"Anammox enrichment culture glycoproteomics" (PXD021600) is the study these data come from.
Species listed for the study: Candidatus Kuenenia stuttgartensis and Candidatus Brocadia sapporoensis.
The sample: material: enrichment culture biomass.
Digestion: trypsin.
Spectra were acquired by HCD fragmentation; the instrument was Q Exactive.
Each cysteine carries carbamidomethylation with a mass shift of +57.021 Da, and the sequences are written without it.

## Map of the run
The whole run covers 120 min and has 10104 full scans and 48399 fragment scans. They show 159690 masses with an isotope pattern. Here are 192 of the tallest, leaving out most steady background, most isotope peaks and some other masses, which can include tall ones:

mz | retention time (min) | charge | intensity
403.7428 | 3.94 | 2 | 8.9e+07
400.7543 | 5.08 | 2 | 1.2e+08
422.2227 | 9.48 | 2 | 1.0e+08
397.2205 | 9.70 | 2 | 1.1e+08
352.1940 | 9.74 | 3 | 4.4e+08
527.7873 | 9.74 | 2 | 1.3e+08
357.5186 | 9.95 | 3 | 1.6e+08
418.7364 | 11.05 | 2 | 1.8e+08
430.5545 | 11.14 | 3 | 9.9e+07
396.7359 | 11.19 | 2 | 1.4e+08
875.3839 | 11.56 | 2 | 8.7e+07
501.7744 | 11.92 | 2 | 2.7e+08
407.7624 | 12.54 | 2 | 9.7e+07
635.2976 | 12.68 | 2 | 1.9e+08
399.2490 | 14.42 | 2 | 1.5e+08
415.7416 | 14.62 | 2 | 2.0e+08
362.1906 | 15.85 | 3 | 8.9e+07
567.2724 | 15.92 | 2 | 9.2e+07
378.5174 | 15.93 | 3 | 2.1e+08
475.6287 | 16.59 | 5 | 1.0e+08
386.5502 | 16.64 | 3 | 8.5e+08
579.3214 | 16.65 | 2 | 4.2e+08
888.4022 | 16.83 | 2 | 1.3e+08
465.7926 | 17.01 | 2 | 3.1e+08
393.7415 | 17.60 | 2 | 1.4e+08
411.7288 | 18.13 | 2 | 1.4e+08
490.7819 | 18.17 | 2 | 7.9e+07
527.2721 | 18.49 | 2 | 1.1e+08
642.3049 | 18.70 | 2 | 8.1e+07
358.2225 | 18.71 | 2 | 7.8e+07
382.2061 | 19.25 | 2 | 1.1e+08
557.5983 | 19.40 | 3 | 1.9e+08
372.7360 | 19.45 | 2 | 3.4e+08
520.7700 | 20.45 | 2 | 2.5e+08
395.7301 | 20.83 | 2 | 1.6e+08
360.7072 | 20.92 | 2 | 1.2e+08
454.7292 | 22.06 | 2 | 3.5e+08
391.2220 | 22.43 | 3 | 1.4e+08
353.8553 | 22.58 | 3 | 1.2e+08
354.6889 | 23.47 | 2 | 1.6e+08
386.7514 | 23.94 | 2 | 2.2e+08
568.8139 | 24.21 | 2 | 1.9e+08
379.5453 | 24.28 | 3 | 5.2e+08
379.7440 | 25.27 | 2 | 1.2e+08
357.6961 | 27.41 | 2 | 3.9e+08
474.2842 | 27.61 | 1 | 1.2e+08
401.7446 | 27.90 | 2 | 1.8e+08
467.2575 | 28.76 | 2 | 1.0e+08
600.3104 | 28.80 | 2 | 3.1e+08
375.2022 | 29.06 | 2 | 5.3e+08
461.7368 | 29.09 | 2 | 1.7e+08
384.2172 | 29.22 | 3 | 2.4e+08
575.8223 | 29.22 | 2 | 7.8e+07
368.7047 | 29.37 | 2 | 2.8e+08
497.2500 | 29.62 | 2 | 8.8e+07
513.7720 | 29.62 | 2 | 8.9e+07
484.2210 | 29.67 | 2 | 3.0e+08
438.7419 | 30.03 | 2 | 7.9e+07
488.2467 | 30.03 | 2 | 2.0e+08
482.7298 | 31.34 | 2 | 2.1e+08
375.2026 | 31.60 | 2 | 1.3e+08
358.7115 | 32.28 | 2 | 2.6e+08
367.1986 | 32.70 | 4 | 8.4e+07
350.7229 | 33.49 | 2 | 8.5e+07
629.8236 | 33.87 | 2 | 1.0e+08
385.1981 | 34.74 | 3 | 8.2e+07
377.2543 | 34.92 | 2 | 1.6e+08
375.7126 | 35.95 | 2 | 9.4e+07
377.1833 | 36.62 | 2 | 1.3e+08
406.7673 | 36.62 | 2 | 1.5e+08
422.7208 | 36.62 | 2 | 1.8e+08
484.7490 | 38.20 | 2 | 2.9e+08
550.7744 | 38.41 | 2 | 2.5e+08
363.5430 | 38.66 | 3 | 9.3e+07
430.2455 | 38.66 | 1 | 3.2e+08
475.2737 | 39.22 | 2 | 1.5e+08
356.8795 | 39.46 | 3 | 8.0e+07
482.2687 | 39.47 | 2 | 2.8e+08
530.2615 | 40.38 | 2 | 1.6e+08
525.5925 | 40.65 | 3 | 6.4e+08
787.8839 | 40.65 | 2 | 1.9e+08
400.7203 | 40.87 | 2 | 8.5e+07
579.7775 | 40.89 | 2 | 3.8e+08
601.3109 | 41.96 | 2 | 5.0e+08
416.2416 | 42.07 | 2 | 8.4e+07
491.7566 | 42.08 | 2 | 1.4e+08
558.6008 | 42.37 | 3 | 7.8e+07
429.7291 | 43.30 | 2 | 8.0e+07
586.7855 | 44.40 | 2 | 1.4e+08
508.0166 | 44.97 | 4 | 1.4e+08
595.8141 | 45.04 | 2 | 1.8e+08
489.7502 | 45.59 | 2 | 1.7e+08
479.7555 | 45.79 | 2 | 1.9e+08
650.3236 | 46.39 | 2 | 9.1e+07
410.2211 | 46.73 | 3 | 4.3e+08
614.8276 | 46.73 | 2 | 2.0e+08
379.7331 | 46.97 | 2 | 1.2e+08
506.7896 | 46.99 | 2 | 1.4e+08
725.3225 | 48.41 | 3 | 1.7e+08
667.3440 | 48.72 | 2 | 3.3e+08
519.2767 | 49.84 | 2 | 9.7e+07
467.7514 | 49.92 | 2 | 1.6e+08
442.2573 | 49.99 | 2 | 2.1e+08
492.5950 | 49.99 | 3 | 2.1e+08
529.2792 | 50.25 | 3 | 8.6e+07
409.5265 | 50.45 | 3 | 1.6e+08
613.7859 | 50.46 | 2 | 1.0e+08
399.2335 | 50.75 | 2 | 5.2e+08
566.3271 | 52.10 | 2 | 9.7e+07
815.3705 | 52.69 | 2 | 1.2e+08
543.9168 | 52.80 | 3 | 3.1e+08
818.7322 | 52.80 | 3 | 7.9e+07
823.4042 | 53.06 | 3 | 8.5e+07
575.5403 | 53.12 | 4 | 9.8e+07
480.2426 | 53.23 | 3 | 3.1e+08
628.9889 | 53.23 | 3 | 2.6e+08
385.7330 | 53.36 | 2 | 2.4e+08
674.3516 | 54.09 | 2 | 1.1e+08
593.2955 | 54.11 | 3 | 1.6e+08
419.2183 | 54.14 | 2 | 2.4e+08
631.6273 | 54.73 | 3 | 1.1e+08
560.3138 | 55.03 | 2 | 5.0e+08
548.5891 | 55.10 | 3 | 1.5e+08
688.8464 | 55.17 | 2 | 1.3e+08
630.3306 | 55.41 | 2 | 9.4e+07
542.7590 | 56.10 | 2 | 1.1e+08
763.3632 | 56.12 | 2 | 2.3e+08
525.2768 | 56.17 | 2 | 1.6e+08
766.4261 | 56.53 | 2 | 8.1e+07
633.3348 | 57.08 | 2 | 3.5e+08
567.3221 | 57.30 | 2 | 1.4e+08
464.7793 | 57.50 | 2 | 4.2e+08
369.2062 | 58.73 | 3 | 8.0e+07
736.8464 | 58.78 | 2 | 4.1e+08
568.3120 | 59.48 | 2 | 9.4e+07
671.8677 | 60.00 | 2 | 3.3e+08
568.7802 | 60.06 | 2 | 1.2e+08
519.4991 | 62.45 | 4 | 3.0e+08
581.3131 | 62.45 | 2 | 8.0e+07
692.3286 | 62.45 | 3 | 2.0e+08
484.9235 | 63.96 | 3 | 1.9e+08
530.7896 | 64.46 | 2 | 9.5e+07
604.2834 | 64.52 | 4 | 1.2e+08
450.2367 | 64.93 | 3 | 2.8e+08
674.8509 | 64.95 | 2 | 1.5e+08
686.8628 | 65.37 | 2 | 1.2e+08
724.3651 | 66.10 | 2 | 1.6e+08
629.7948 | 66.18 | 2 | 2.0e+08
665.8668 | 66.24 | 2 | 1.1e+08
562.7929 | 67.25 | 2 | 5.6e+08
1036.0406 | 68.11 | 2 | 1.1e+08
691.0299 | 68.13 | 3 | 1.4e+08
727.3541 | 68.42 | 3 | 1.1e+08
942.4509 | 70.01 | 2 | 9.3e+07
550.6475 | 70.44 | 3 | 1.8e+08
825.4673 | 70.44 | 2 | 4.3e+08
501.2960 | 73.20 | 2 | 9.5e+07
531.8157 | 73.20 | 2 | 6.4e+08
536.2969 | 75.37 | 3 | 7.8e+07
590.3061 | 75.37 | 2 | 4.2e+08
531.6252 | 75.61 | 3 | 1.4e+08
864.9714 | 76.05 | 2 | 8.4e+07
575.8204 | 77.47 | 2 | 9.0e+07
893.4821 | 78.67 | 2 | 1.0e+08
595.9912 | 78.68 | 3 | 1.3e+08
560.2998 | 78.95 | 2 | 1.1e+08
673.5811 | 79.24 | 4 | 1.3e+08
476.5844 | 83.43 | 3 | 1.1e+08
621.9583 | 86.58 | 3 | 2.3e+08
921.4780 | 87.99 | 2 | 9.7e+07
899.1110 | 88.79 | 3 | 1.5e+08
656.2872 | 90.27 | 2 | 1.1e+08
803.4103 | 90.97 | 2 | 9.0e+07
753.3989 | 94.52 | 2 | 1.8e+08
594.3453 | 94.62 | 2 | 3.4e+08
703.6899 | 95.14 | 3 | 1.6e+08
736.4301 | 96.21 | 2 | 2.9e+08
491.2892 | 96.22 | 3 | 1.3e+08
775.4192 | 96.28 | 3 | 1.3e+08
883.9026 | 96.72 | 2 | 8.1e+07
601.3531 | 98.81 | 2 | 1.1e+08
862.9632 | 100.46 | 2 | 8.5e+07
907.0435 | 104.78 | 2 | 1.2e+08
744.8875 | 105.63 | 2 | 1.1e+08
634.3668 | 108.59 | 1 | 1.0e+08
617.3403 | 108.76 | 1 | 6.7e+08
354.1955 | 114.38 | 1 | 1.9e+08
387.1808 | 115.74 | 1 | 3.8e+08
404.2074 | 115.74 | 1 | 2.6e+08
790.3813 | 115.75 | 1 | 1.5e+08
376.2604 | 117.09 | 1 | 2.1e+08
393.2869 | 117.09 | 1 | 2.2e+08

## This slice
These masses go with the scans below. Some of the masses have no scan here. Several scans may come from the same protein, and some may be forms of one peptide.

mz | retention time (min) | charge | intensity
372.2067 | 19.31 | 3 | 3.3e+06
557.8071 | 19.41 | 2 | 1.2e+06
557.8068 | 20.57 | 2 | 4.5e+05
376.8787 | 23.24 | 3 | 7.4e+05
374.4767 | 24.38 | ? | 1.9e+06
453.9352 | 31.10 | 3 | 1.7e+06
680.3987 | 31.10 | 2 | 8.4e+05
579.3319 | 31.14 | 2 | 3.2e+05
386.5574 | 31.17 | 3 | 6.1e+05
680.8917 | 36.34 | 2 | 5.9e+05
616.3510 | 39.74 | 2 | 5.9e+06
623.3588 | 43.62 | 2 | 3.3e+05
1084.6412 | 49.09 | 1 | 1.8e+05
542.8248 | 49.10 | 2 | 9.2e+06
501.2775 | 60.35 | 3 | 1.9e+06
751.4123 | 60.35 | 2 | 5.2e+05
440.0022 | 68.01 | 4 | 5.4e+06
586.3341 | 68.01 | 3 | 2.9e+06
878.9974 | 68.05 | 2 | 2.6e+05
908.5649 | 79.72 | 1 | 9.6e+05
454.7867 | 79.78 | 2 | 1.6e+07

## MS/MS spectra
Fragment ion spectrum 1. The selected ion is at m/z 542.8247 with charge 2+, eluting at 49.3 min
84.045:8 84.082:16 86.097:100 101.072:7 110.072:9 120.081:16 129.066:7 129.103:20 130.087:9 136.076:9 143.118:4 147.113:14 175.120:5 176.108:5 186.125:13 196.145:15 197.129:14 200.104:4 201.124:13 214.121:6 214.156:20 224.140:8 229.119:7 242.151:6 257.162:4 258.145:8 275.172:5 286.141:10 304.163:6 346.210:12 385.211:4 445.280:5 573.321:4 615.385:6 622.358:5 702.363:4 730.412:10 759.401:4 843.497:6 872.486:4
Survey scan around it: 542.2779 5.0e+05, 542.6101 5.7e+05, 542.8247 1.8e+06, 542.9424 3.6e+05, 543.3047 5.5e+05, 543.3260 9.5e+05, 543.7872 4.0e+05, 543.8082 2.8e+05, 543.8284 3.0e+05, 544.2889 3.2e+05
Candidate peptides:
- QIIDGLVAQK, probability 0.99
Protein: peptidylprolyl isomerase (surA, Q1PW67, Kuenenia stuttgartiensis)
Fragment annotation: [(84.05, "imm Q-NH3"), (84.08, "imm K-NH3"), (86.10, "imm L/I"), (101.07, "a1"), (129.10, "y1-H2O"), (130.09, "y1-NH3"), (147.11, "y1"), (200.10, "internal AQ"), (201.12, "internal ID-CO"), (214.16, "a2"), (224.14, "b2-H2O"), (229.12, "internal ID"), (242.15, "b2"), (257.16, "y2-H2O"), (258.15, "y2-NH3"), (275.17, "y2"), (286.14, "internal IDG"), (346.21, "y3"), (385.21, "internal DGLV"), (445.28, "y4"), (615.39, "y6"), (622.36, "b6-H2O"), (730.41, "y7"), (843.50, "y8")]

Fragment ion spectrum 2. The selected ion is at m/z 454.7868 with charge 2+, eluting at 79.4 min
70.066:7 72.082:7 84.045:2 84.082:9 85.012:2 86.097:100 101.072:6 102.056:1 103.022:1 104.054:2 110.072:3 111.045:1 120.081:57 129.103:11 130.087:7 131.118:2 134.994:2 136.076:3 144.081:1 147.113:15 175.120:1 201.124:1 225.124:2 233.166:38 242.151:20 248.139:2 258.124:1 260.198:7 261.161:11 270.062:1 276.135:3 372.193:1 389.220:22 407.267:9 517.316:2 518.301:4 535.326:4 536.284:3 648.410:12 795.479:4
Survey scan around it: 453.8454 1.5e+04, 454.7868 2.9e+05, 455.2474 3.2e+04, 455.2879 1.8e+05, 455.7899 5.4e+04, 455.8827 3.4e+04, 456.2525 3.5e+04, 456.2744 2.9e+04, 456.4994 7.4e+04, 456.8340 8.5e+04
Candidate peptides:
- LFLQFIK, probability 0.95
Protein: peptidylprolyl isomerase (surA, Q1PW67, Kuenenia stuttgartiensis)
Fragment annotation: [(84.05, "imm Q-NH3"), (84.08, "imm K-NH3"), (86.10, "imm L/I"), (101.07, "imm Q"), (120.08, "imm F"), (129.10, "y1-H2O"), (130.09, "y1-NH3"), (147.11, "y1"), (233.17, "a2"), (242.15, "internal LQ"), (248.14, "internal QF-CO"), (260.20, "y2"), (261.16, "b2"), (276.14, "internal QF"), (389.22, "internal FLQ"), (407.27, "y3"), (517.32, "y4-H2O"), (518.30, "y4-NH3"), (535.33, "y4"), (648.41, "y5"), (795.48, "y6")]

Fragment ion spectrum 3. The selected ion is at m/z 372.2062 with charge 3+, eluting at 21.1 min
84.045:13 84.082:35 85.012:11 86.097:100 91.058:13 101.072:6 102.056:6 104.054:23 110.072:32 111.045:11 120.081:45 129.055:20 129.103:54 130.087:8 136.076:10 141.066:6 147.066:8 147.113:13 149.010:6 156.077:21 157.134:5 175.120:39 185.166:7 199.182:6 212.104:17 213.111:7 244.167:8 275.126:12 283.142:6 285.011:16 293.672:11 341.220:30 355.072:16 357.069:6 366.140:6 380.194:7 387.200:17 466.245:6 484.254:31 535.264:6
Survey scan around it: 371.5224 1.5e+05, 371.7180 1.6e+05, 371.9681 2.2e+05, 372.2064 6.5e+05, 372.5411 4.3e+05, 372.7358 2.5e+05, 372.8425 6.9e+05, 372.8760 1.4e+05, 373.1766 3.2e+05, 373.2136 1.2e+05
Candidate peptides:
- FKNQLPPDR, probability 0.90
Protein: peptidylprolyl isomerase (surA, Q1PW67, Kuenenia stuttgartiensis)
Fragment annotation: [(84.05, "imm Q-NH3"), (84.08, "imm K-NH3"), (86.10, "imm L/I"), (101.07, "imm Q"), (120.08, "imm F"), (175.12, "y1"), (387.20, "y3"), (466.25, "y4-H2O"), (484.25, "y4")]

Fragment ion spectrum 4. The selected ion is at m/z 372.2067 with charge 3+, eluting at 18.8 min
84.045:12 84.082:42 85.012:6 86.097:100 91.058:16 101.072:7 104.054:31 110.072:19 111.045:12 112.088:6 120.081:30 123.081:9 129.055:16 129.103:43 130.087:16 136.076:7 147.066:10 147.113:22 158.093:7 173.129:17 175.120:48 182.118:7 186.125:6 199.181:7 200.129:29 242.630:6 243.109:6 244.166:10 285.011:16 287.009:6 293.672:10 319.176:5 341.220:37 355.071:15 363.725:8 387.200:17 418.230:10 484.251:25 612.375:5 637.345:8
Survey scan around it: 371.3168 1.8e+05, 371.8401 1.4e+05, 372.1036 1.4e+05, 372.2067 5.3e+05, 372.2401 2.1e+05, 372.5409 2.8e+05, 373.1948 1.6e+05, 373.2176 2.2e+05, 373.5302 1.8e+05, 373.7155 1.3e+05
Same precursor as scan 3, but 2 min earlier. Shared peaks include scan 3's y1, y3 and y4.
Candidate peptides:
- FKNQLPPDR, probability 0.90
Protein: peptidylprolyl isomerase (surA, Q1PW67, Kuenenia stuttgartiensis)
Fragment annotation: [(84.05, "imm Q-NH3"), (84.08, "imm K-NH3"), (86.10, "imm L/I"), (101.07, "imm Q"), (112.09, "imm R-NH3"), (120.08, "imm F"), (158.09, "y1-NH3"), (175.12, "y1"), (242.63, "y4^2"), (387.20, "y3"), (484.25, "y4")]

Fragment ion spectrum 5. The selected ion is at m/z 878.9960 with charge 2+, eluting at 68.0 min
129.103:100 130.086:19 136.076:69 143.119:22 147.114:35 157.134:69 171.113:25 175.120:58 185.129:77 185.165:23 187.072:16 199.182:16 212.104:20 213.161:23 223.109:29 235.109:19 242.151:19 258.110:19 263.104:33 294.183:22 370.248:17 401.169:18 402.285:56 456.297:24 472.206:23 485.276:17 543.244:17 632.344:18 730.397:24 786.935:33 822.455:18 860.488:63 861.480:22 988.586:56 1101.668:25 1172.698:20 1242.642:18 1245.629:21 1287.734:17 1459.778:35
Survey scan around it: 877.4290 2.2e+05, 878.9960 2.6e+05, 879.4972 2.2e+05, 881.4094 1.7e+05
Candidate peptides:
- IAIGDDALKTELDKVR, probability 0.99
Protein: peptidylprolyl isomerase (surA, Q1PW67, Kuenenia stuttgartiensis)
Fragment annotation: [(143.12, "internal IG-CO"), (157.13, "a2"), (171.11, "internal IG"), (175.12, "y1"), (185.13, "b2"), (187.07, "internal DA"), (242.15, "internal AIG"), (401.17, "internal IGDD"), (402.29, "y3"), (730.40, "y13^2"), (786.94, "y14^2"), (822.46, "y15^2"), (860.49, "y7"), (988.59, "y8"), (1101.67, "y9"), (1172.70, "y10"), (1287.73, "y11"), (1459.78, "y13")]

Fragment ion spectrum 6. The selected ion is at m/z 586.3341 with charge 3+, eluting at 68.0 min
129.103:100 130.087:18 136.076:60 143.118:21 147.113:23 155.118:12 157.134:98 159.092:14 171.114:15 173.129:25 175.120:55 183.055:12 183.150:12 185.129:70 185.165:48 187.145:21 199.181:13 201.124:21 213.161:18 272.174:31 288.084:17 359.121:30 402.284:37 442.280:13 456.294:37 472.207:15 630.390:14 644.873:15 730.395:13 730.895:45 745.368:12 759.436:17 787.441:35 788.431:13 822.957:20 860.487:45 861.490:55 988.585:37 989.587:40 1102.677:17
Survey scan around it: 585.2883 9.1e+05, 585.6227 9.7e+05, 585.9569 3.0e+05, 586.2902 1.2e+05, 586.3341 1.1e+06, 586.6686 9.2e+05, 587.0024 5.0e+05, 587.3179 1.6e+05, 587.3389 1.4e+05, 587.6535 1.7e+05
Same neutral mass as scan 5, at another charge and at about the same time. The peaks in common include that scan's b2, y1, y3, y7, y8 and y13^2.
Candidate peptides:
- IAIGDDALKTELDKVR, probability 0.99
Protein: peptidylprolyl isomerase (surA, Q1PW67, Kuenenia stuttgartiensis)
Fragment annotation: [(157.13, "a2"), (175.12, "y1"), (185.13, "b2"), (288.08, "internal GDD"), (359.12, "internal GDDA"), (402.28, "y3"), (630.39, "y5"), (730.40, "y13^2"), (759.44, "y6"), (860.49, "y7"), (988.59, "y8"), (989.59, "y8 13C")]

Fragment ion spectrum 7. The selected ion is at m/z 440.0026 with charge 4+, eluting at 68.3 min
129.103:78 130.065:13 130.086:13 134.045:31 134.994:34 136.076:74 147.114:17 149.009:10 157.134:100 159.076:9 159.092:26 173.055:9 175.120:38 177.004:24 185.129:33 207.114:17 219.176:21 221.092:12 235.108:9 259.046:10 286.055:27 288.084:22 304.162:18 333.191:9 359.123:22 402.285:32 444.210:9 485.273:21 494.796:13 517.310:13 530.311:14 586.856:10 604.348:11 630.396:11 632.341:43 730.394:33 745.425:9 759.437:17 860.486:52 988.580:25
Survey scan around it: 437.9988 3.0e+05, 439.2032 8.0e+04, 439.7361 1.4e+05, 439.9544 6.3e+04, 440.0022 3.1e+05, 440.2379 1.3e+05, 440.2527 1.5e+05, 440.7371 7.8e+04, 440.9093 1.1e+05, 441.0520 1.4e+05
The same neutral mass as scan 6, at another charge and at about the same time. Shared peaks include that scan's b2, y1, y3, y5, y6, y7, y8 and y13^2.
Candidate peptides:
- IAIGDDALKTELDKVR, probability 0.99
Protein: peptidylprolyl isomerase (surA, Q1PW67, Kuenenia stuttgartiensis)
Fragment annotation: [(157.13, "a2"), (175.12, "y1"), (185.13, "b2"), (288.08, "internal GDD"), (359.12, "internal GDDA"), (402.29, "y3"), (494.80, "y8^2"), (517.31, "y4"), (586.86, "y10^2"), (630.40, "y5"), (730.39, "y13^2"), (759.44, "y6"), (860.49, "y7"), (988.58, "y8")]

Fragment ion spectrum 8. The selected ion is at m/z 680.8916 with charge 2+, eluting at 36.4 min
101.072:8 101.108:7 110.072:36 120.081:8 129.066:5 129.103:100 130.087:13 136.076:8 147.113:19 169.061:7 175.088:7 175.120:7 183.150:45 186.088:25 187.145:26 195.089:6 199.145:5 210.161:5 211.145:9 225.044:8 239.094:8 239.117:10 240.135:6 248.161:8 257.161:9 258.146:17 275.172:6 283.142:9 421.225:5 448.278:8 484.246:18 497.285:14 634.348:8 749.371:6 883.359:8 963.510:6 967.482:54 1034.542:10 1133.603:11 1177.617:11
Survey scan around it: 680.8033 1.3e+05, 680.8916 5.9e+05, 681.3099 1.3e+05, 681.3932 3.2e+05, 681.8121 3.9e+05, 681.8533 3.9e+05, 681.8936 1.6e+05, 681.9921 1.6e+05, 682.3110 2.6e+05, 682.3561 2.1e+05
Candidate peptides:
- KVVATIN[+0.9840]GESITK, probability 0.98
Protein: peptidylprolyl isomerase (surA, Q1PW67, Kuenenia stuttgartiensis)
Fragment annotation: [(101.11, "a1"), (129.10, "y1-H2O"), (130.09, "y1-NH3"), (147.11, "y1"), (210.16, "b2-H2O"), (211.15, "b2-NH3"), (248.16, "y2"), (448.28, "y4"), (634.35, "y6"), (749.37, "y7"), (963.51, "y9"), (1034.54, "y10"), (1133.60, "y11")]

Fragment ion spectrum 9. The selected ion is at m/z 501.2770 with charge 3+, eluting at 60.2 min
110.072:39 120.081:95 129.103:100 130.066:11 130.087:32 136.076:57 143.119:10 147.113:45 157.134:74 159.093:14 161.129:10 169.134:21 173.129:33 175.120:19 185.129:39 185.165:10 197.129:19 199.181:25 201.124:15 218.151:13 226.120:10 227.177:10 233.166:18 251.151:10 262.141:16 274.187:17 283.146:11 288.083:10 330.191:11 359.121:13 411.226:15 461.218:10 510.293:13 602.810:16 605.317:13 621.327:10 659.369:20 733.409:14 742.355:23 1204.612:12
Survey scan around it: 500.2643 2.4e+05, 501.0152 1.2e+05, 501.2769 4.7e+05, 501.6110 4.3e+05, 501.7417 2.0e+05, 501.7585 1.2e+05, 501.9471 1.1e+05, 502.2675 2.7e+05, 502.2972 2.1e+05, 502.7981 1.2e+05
Compared with scan 5, this peptide measures about 255.17 Da lighter. The peaks in common include scan 5's b2. Shifted by that mass, divided by the ion's charge: scan 5's y3 to 147.11 (y1 here), y7 to 605.32 (y5 here), y8 to 733.41 (y6 here), y13 to 1204.61 (y11 here), y13^2 to 602.81 (y11^2 here).
Candidate peptides:
- IAIGDDALKTELDK, probability 0.90
Protein: peptidylprolyl isomerase (surA, Q1PW67, Kuenenia stuttgartiensis)
Fragment annotation: [(129.10, "y1-H2O"), (130.09, "y1-NH3"), (147.11, "y1"), (157.13, "a2"), (185.13, "b2"), (262.14, "y2"), (288.08, "internal GDD"), (359.12, "internal GDDA"), (602.81, "y11^2"), (605.32, "y5"), (733.41, "y6"), (1204.61, "y11")]

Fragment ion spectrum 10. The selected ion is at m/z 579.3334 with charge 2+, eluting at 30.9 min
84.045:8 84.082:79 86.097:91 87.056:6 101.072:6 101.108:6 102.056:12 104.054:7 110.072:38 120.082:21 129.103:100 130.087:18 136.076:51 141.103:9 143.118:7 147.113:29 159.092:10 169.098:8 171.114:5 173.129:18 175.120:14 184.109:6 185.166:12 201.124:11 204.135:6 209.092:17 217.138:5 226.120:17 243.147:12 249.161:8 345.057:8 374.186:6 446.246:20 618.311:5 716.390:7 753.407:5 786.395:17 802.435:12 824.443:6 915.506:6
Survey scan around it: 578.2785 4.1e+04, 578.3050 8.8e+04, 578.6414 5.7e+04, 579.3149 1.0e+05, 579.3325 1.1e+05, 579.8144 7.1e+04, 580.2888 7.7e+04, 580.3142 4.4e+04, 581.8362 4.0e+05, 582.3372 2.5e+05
Candidate peptides:
- NKIAIGDDALK, probability 0.90
Protein: peptidylprolyl isomerase (surA, Q1PW67, Kuenenia stuttgartiensis)
Fragment annotation: [(84.08, "imm K-NH3"), (86.10, "imm L/I"), (87.06, "a1"), (101.11, "imm K"), (129.10, "y1-H2O"), (130.09, "y1-NH3"), (147.11, "y1"), (226.12, "b2-NH3"), (243.15, "b2"), (618.31, "y6"), (802.44, "y8")]

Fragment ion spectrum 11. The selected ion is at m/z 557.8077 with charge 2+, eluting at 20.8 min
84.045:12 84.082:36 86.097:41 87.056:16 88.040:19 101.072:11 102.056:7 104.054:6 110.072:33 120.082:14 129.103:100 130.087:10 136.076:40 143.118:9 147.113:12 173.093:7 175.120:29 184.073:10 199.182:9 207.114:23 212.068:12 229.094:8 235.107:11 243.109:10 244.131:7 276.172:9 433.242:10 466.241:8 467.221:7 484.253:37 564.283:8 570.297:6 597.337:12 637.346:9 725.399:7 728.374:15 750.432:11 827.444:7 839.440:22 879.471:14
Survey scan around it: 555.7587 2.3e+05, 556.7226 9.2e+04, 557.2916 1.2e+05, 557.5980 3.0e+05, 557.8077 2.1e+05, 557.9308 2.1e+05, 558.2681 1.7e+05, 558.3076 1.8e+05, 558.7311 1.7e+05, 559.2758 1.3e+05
Candidate peptides:
- FKNQLPPDR, probability 0.99
Protein: peptidylprolyl isomerase (surA, Q1PW67, Kuenenia stuttgartiensis)
Fragment annotation: [(84.05, "imm Q-NH3"), (84.08, "imm K-NH3"), (86.10, "imm L/I"), (87.06, "imm N"), (88.04, "imm D"), (101.07, "imm Q"), (120.08, "imm F"), (175.12, "y1"), (276.17, "b2"), (466.24, "y4-H2O"), (484.25, "y4"), (597.34, "y5"), (725.40, "y6"), (839.44, "y7")]

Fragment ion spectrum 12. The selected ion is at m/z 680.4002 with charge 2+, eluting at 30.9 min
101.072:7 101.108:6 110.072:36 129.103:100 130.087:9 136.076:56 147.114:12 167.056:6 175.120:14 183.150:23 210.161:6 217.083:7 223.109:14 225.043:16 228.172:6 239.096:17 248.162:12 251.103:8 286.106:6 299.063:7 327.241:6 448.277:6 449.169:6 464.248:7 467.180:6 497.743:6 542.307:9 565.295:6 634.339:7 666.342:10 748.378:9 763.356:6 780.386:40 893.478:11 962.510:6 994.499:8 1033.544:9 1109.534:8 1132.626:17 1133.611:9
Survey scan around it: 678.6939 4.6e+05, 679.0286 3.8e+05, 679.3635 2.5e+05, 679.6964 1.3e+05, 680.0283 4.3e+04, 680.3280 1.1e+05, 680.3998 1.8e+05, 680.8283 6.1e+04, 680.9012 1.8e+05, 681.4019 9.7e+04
Relative to scan 8, the neutral mass is about 0.98 Da lighter. Recurring here: scan 8's y1, y2, y4 and y6. Moved by the same mass: that scan's y7 to 748.38, y9 to 962.51, y10 to 1033.54, y11 to 1132.63.
Candidate peptides:
- KVVATINGESITK, probability 0.99
Protein: peptidylprolyl isomerase (surA, Q1PW67, Kuenenia stuttgartiensis)
Fragment annotation: [(101.11, "a1"), (129.10, "y1-H2O"), (130.09, "y1-NH3"), (147.11, "y1"), (210.16, "b2-H2O"), (228.17, "b2"), (248.16, "y2"), (327.24, "b3"), (448.28, "y4"), (634.34, "y6"), (748.38, "y7"), (962.51, "y9"), (1033.54, "y10"), (1132.63, "y11")]

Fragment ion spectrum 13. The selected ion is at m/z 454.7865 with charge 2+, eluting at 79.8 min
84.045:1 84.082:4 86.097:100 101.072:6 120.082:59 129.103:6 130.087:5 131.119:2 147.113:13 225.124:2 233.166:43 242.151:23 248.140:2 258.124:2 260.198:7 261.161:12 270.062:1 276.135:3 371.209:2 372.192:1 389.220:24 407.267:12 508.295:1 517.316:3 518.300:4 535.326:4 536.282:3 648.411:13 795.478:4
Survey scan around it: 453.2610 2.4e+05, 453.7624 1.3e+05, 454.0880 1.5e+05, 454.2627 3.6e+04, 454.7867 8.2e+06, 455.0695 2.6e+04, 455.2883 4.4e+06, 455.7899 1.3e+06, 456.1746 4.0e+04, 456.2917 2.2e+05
The same precursor as scan 2 and at about the same time. Recurring here: that scan's b2, y1, y2, y3, y4, y5 and y6.
Candidate peptides:
- LFLQFIK, probability 0.98
Protein: peptidylprolyl isomerase (surA, Q1PW67, Kuenenia stuttgartiensis)
Fragment annotation: [(84.05, "imm Q-NH3"), (84.08, "imm K-NH3"), (86.10, "imm L/I"), (101.07, "imm Q"), (120.08, "imm F"), (129.10, "y1-H2O"), (130.09, "y1-NH3"), (147.11, "y1"), (233.17, "a2"), (242.15, "internal LQ"), (248.14, "internal QF-CO"), (260.20, "y2"), (261.16, "b2"), (276.14, "internal QF"), (389.22, "internal FLQ"), (407.27, "y3"), (517.32, "y4-H2O"), (518.30, "y4-NH3"), (535.33, "y4"), (648.41, "y5"), (795.48, "y6")]

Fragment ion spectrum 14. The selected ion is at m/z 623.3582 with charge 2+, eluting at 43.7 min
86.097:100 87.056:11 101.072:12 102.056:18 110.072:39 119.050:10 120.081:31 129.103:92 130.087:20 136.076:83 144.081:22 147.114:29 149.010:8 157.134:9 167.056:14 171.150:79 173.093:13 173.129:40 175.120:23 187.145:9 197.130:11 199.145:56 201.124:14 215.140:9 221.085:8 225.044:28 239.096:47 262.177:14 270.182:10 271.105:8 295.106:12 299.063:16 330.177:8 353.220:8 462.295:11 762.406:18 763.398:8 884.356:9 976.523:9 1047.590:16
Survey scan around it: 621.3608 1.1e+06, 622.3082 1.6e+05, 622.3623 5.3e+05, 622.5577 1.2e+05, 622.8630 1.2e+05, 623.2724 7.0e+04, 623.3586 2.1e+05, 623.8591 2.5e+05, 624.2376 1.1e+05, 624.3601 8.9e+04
Candidate peptides: unidentified

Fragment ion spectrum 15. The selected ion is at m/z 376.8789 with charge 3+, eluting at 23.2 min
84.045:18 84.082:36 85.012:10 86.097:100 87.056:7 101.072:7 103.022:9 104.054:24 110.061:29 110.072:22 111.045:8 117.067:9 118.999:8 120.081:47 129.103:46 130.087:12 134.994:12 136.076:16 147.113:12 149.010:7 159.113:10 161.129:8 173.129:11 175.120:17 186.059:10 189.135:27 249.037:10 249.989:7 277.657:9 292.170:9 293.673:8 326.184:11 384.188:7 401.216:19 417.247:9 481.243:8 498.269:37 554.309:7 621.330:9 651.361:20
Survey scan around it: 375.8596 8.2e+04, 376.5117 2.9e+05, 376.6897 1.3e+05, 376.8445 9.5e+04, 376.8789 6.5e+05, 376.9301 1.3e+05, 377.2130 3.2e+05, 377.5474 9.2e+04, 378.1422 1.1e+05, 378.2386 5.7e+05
Candidate peptides:
- FKNQLPPD[+14.0157]R, probability 0.25
- FKNQLPPDR[+14.0157], probability 0.15
The doubt is over which residue is modified.
Protein: peptidylprolyl isomerase (surA, Q1PW67, Kuenenia stuttgartiensis), if the peptide is right
Fragment annotation for the first candidate: [(84.05, "imm Q-NH3"), (84.08, "imm K-NH3"), (86.10, "imm L/I"), (87.06, "imm N"), (101.07, "imm Q"), (120.08, "imm F"), (175.12, "y1"), (384.19, "y3-NH3"), (401.22, "y3"), (481.24, "y4-NH3"), (498.27, "y4")]

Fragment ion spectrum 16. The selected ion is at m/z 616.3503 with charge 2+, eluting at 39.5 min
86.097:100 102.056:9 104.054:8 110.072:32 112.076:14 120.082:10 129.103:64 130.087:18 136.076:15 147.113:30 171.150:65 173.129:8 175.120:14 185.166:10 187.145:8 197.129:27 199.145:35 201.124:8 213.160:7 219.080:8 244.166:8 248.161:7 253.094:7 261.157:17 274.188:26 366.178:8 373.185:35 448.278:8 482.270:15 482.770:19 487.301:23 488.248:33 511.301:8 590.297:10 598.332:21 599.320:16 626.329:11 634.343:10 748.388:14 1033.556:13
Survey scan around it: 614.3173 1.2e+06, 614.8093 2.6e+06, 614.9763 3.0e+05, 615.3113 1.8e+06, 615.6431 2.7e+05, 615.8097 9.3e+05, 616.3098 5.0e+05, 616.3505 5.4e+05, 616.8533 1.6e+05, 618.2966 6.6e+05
Relative to scan 12, this peptide measures about 128.10 Da lighter. Recurring here: scan 12's y1, y2, y4, y6, y7 and y10. Moved by the same mass: scan 12's b3 to 199.15 (b2 here).
Candidate peptides:
- VVATINGESITK, probability 0.99
Protein: peptidylprolyl isomerase (surA, Q1PW67, Kuenenia stuttgartiensis)
Fragment annotation: [(86.10, "imm L/I"), (102.06, "imm E"), (129.10, "y1-H2O"), (130.09, "y1-NH3"), (147.11, "y1"), (171.15, "a2"), (199.15, "b2"), (248.16, "y2"), (448.28, "y4"), (634.34, "y6"), (748.39, "y7"), (1033.56, "y10")]

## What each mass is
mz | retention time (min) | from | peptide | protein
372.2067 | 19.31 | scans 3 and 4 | FKNQLPPDR | surA
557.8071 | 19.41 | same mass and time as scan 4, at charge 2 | FKNQLPPDR | surA
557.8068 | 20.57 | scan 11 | FKNQLPPDR | surA
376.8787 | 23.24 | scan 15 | FKNQLPPD[+14.0157]R (only a guess) | surA, if the peptide is right
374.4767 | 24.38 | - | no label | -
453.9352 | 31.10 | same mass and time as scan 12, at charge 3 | KVVATINGESITK | surA
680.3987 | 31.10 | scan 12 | KVVATINGESITK | surA
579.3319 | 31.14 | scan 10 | NKIAIGDDALK | surA
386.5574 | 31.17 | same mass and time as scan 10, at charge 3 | NKIAIGDDALK | surA
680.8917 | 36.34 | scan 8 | KVVATIN[+0.9840]GESITK | surA
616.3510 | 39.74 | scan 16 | VVATINGESITK | surA
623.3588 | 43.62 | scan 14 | no label | -
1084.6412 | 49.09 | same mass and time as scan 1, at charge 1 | QIIDGLVAQK | surA
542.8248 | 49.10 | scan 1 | QIIDGLVAQK | surA
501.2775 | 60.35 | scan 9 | IAIGDDALKTELDK | surA
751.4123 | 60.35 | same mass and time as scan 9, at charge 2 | IAIGDDALKTELDK | surA
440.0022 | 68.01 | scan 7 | IAIGDDALKTELDKVR | surA
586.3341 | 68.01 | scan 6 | IAIGDDALKTELDKVR | surA
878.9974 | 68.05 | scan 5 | IAIGDDALKTELDKVR | surA
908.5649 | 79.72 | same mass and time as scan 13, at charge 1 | LFLQFIK | surA
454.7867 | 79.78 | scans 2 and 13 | LFLQFIK | surA

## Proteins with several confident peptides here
- Scans 1, 2, 3, 4, 5, 6, 7, 8, 9, 10, 11, 12, 13 and 16: 8 peptides of peptidylprolyl isomerase (surA, Q1PW67, Kuenenia stuttgartiensis). These scans cover residues 53-65, 75-83, 90-106 and 108-125 of its 333 residues. Scan 15 may belong here too.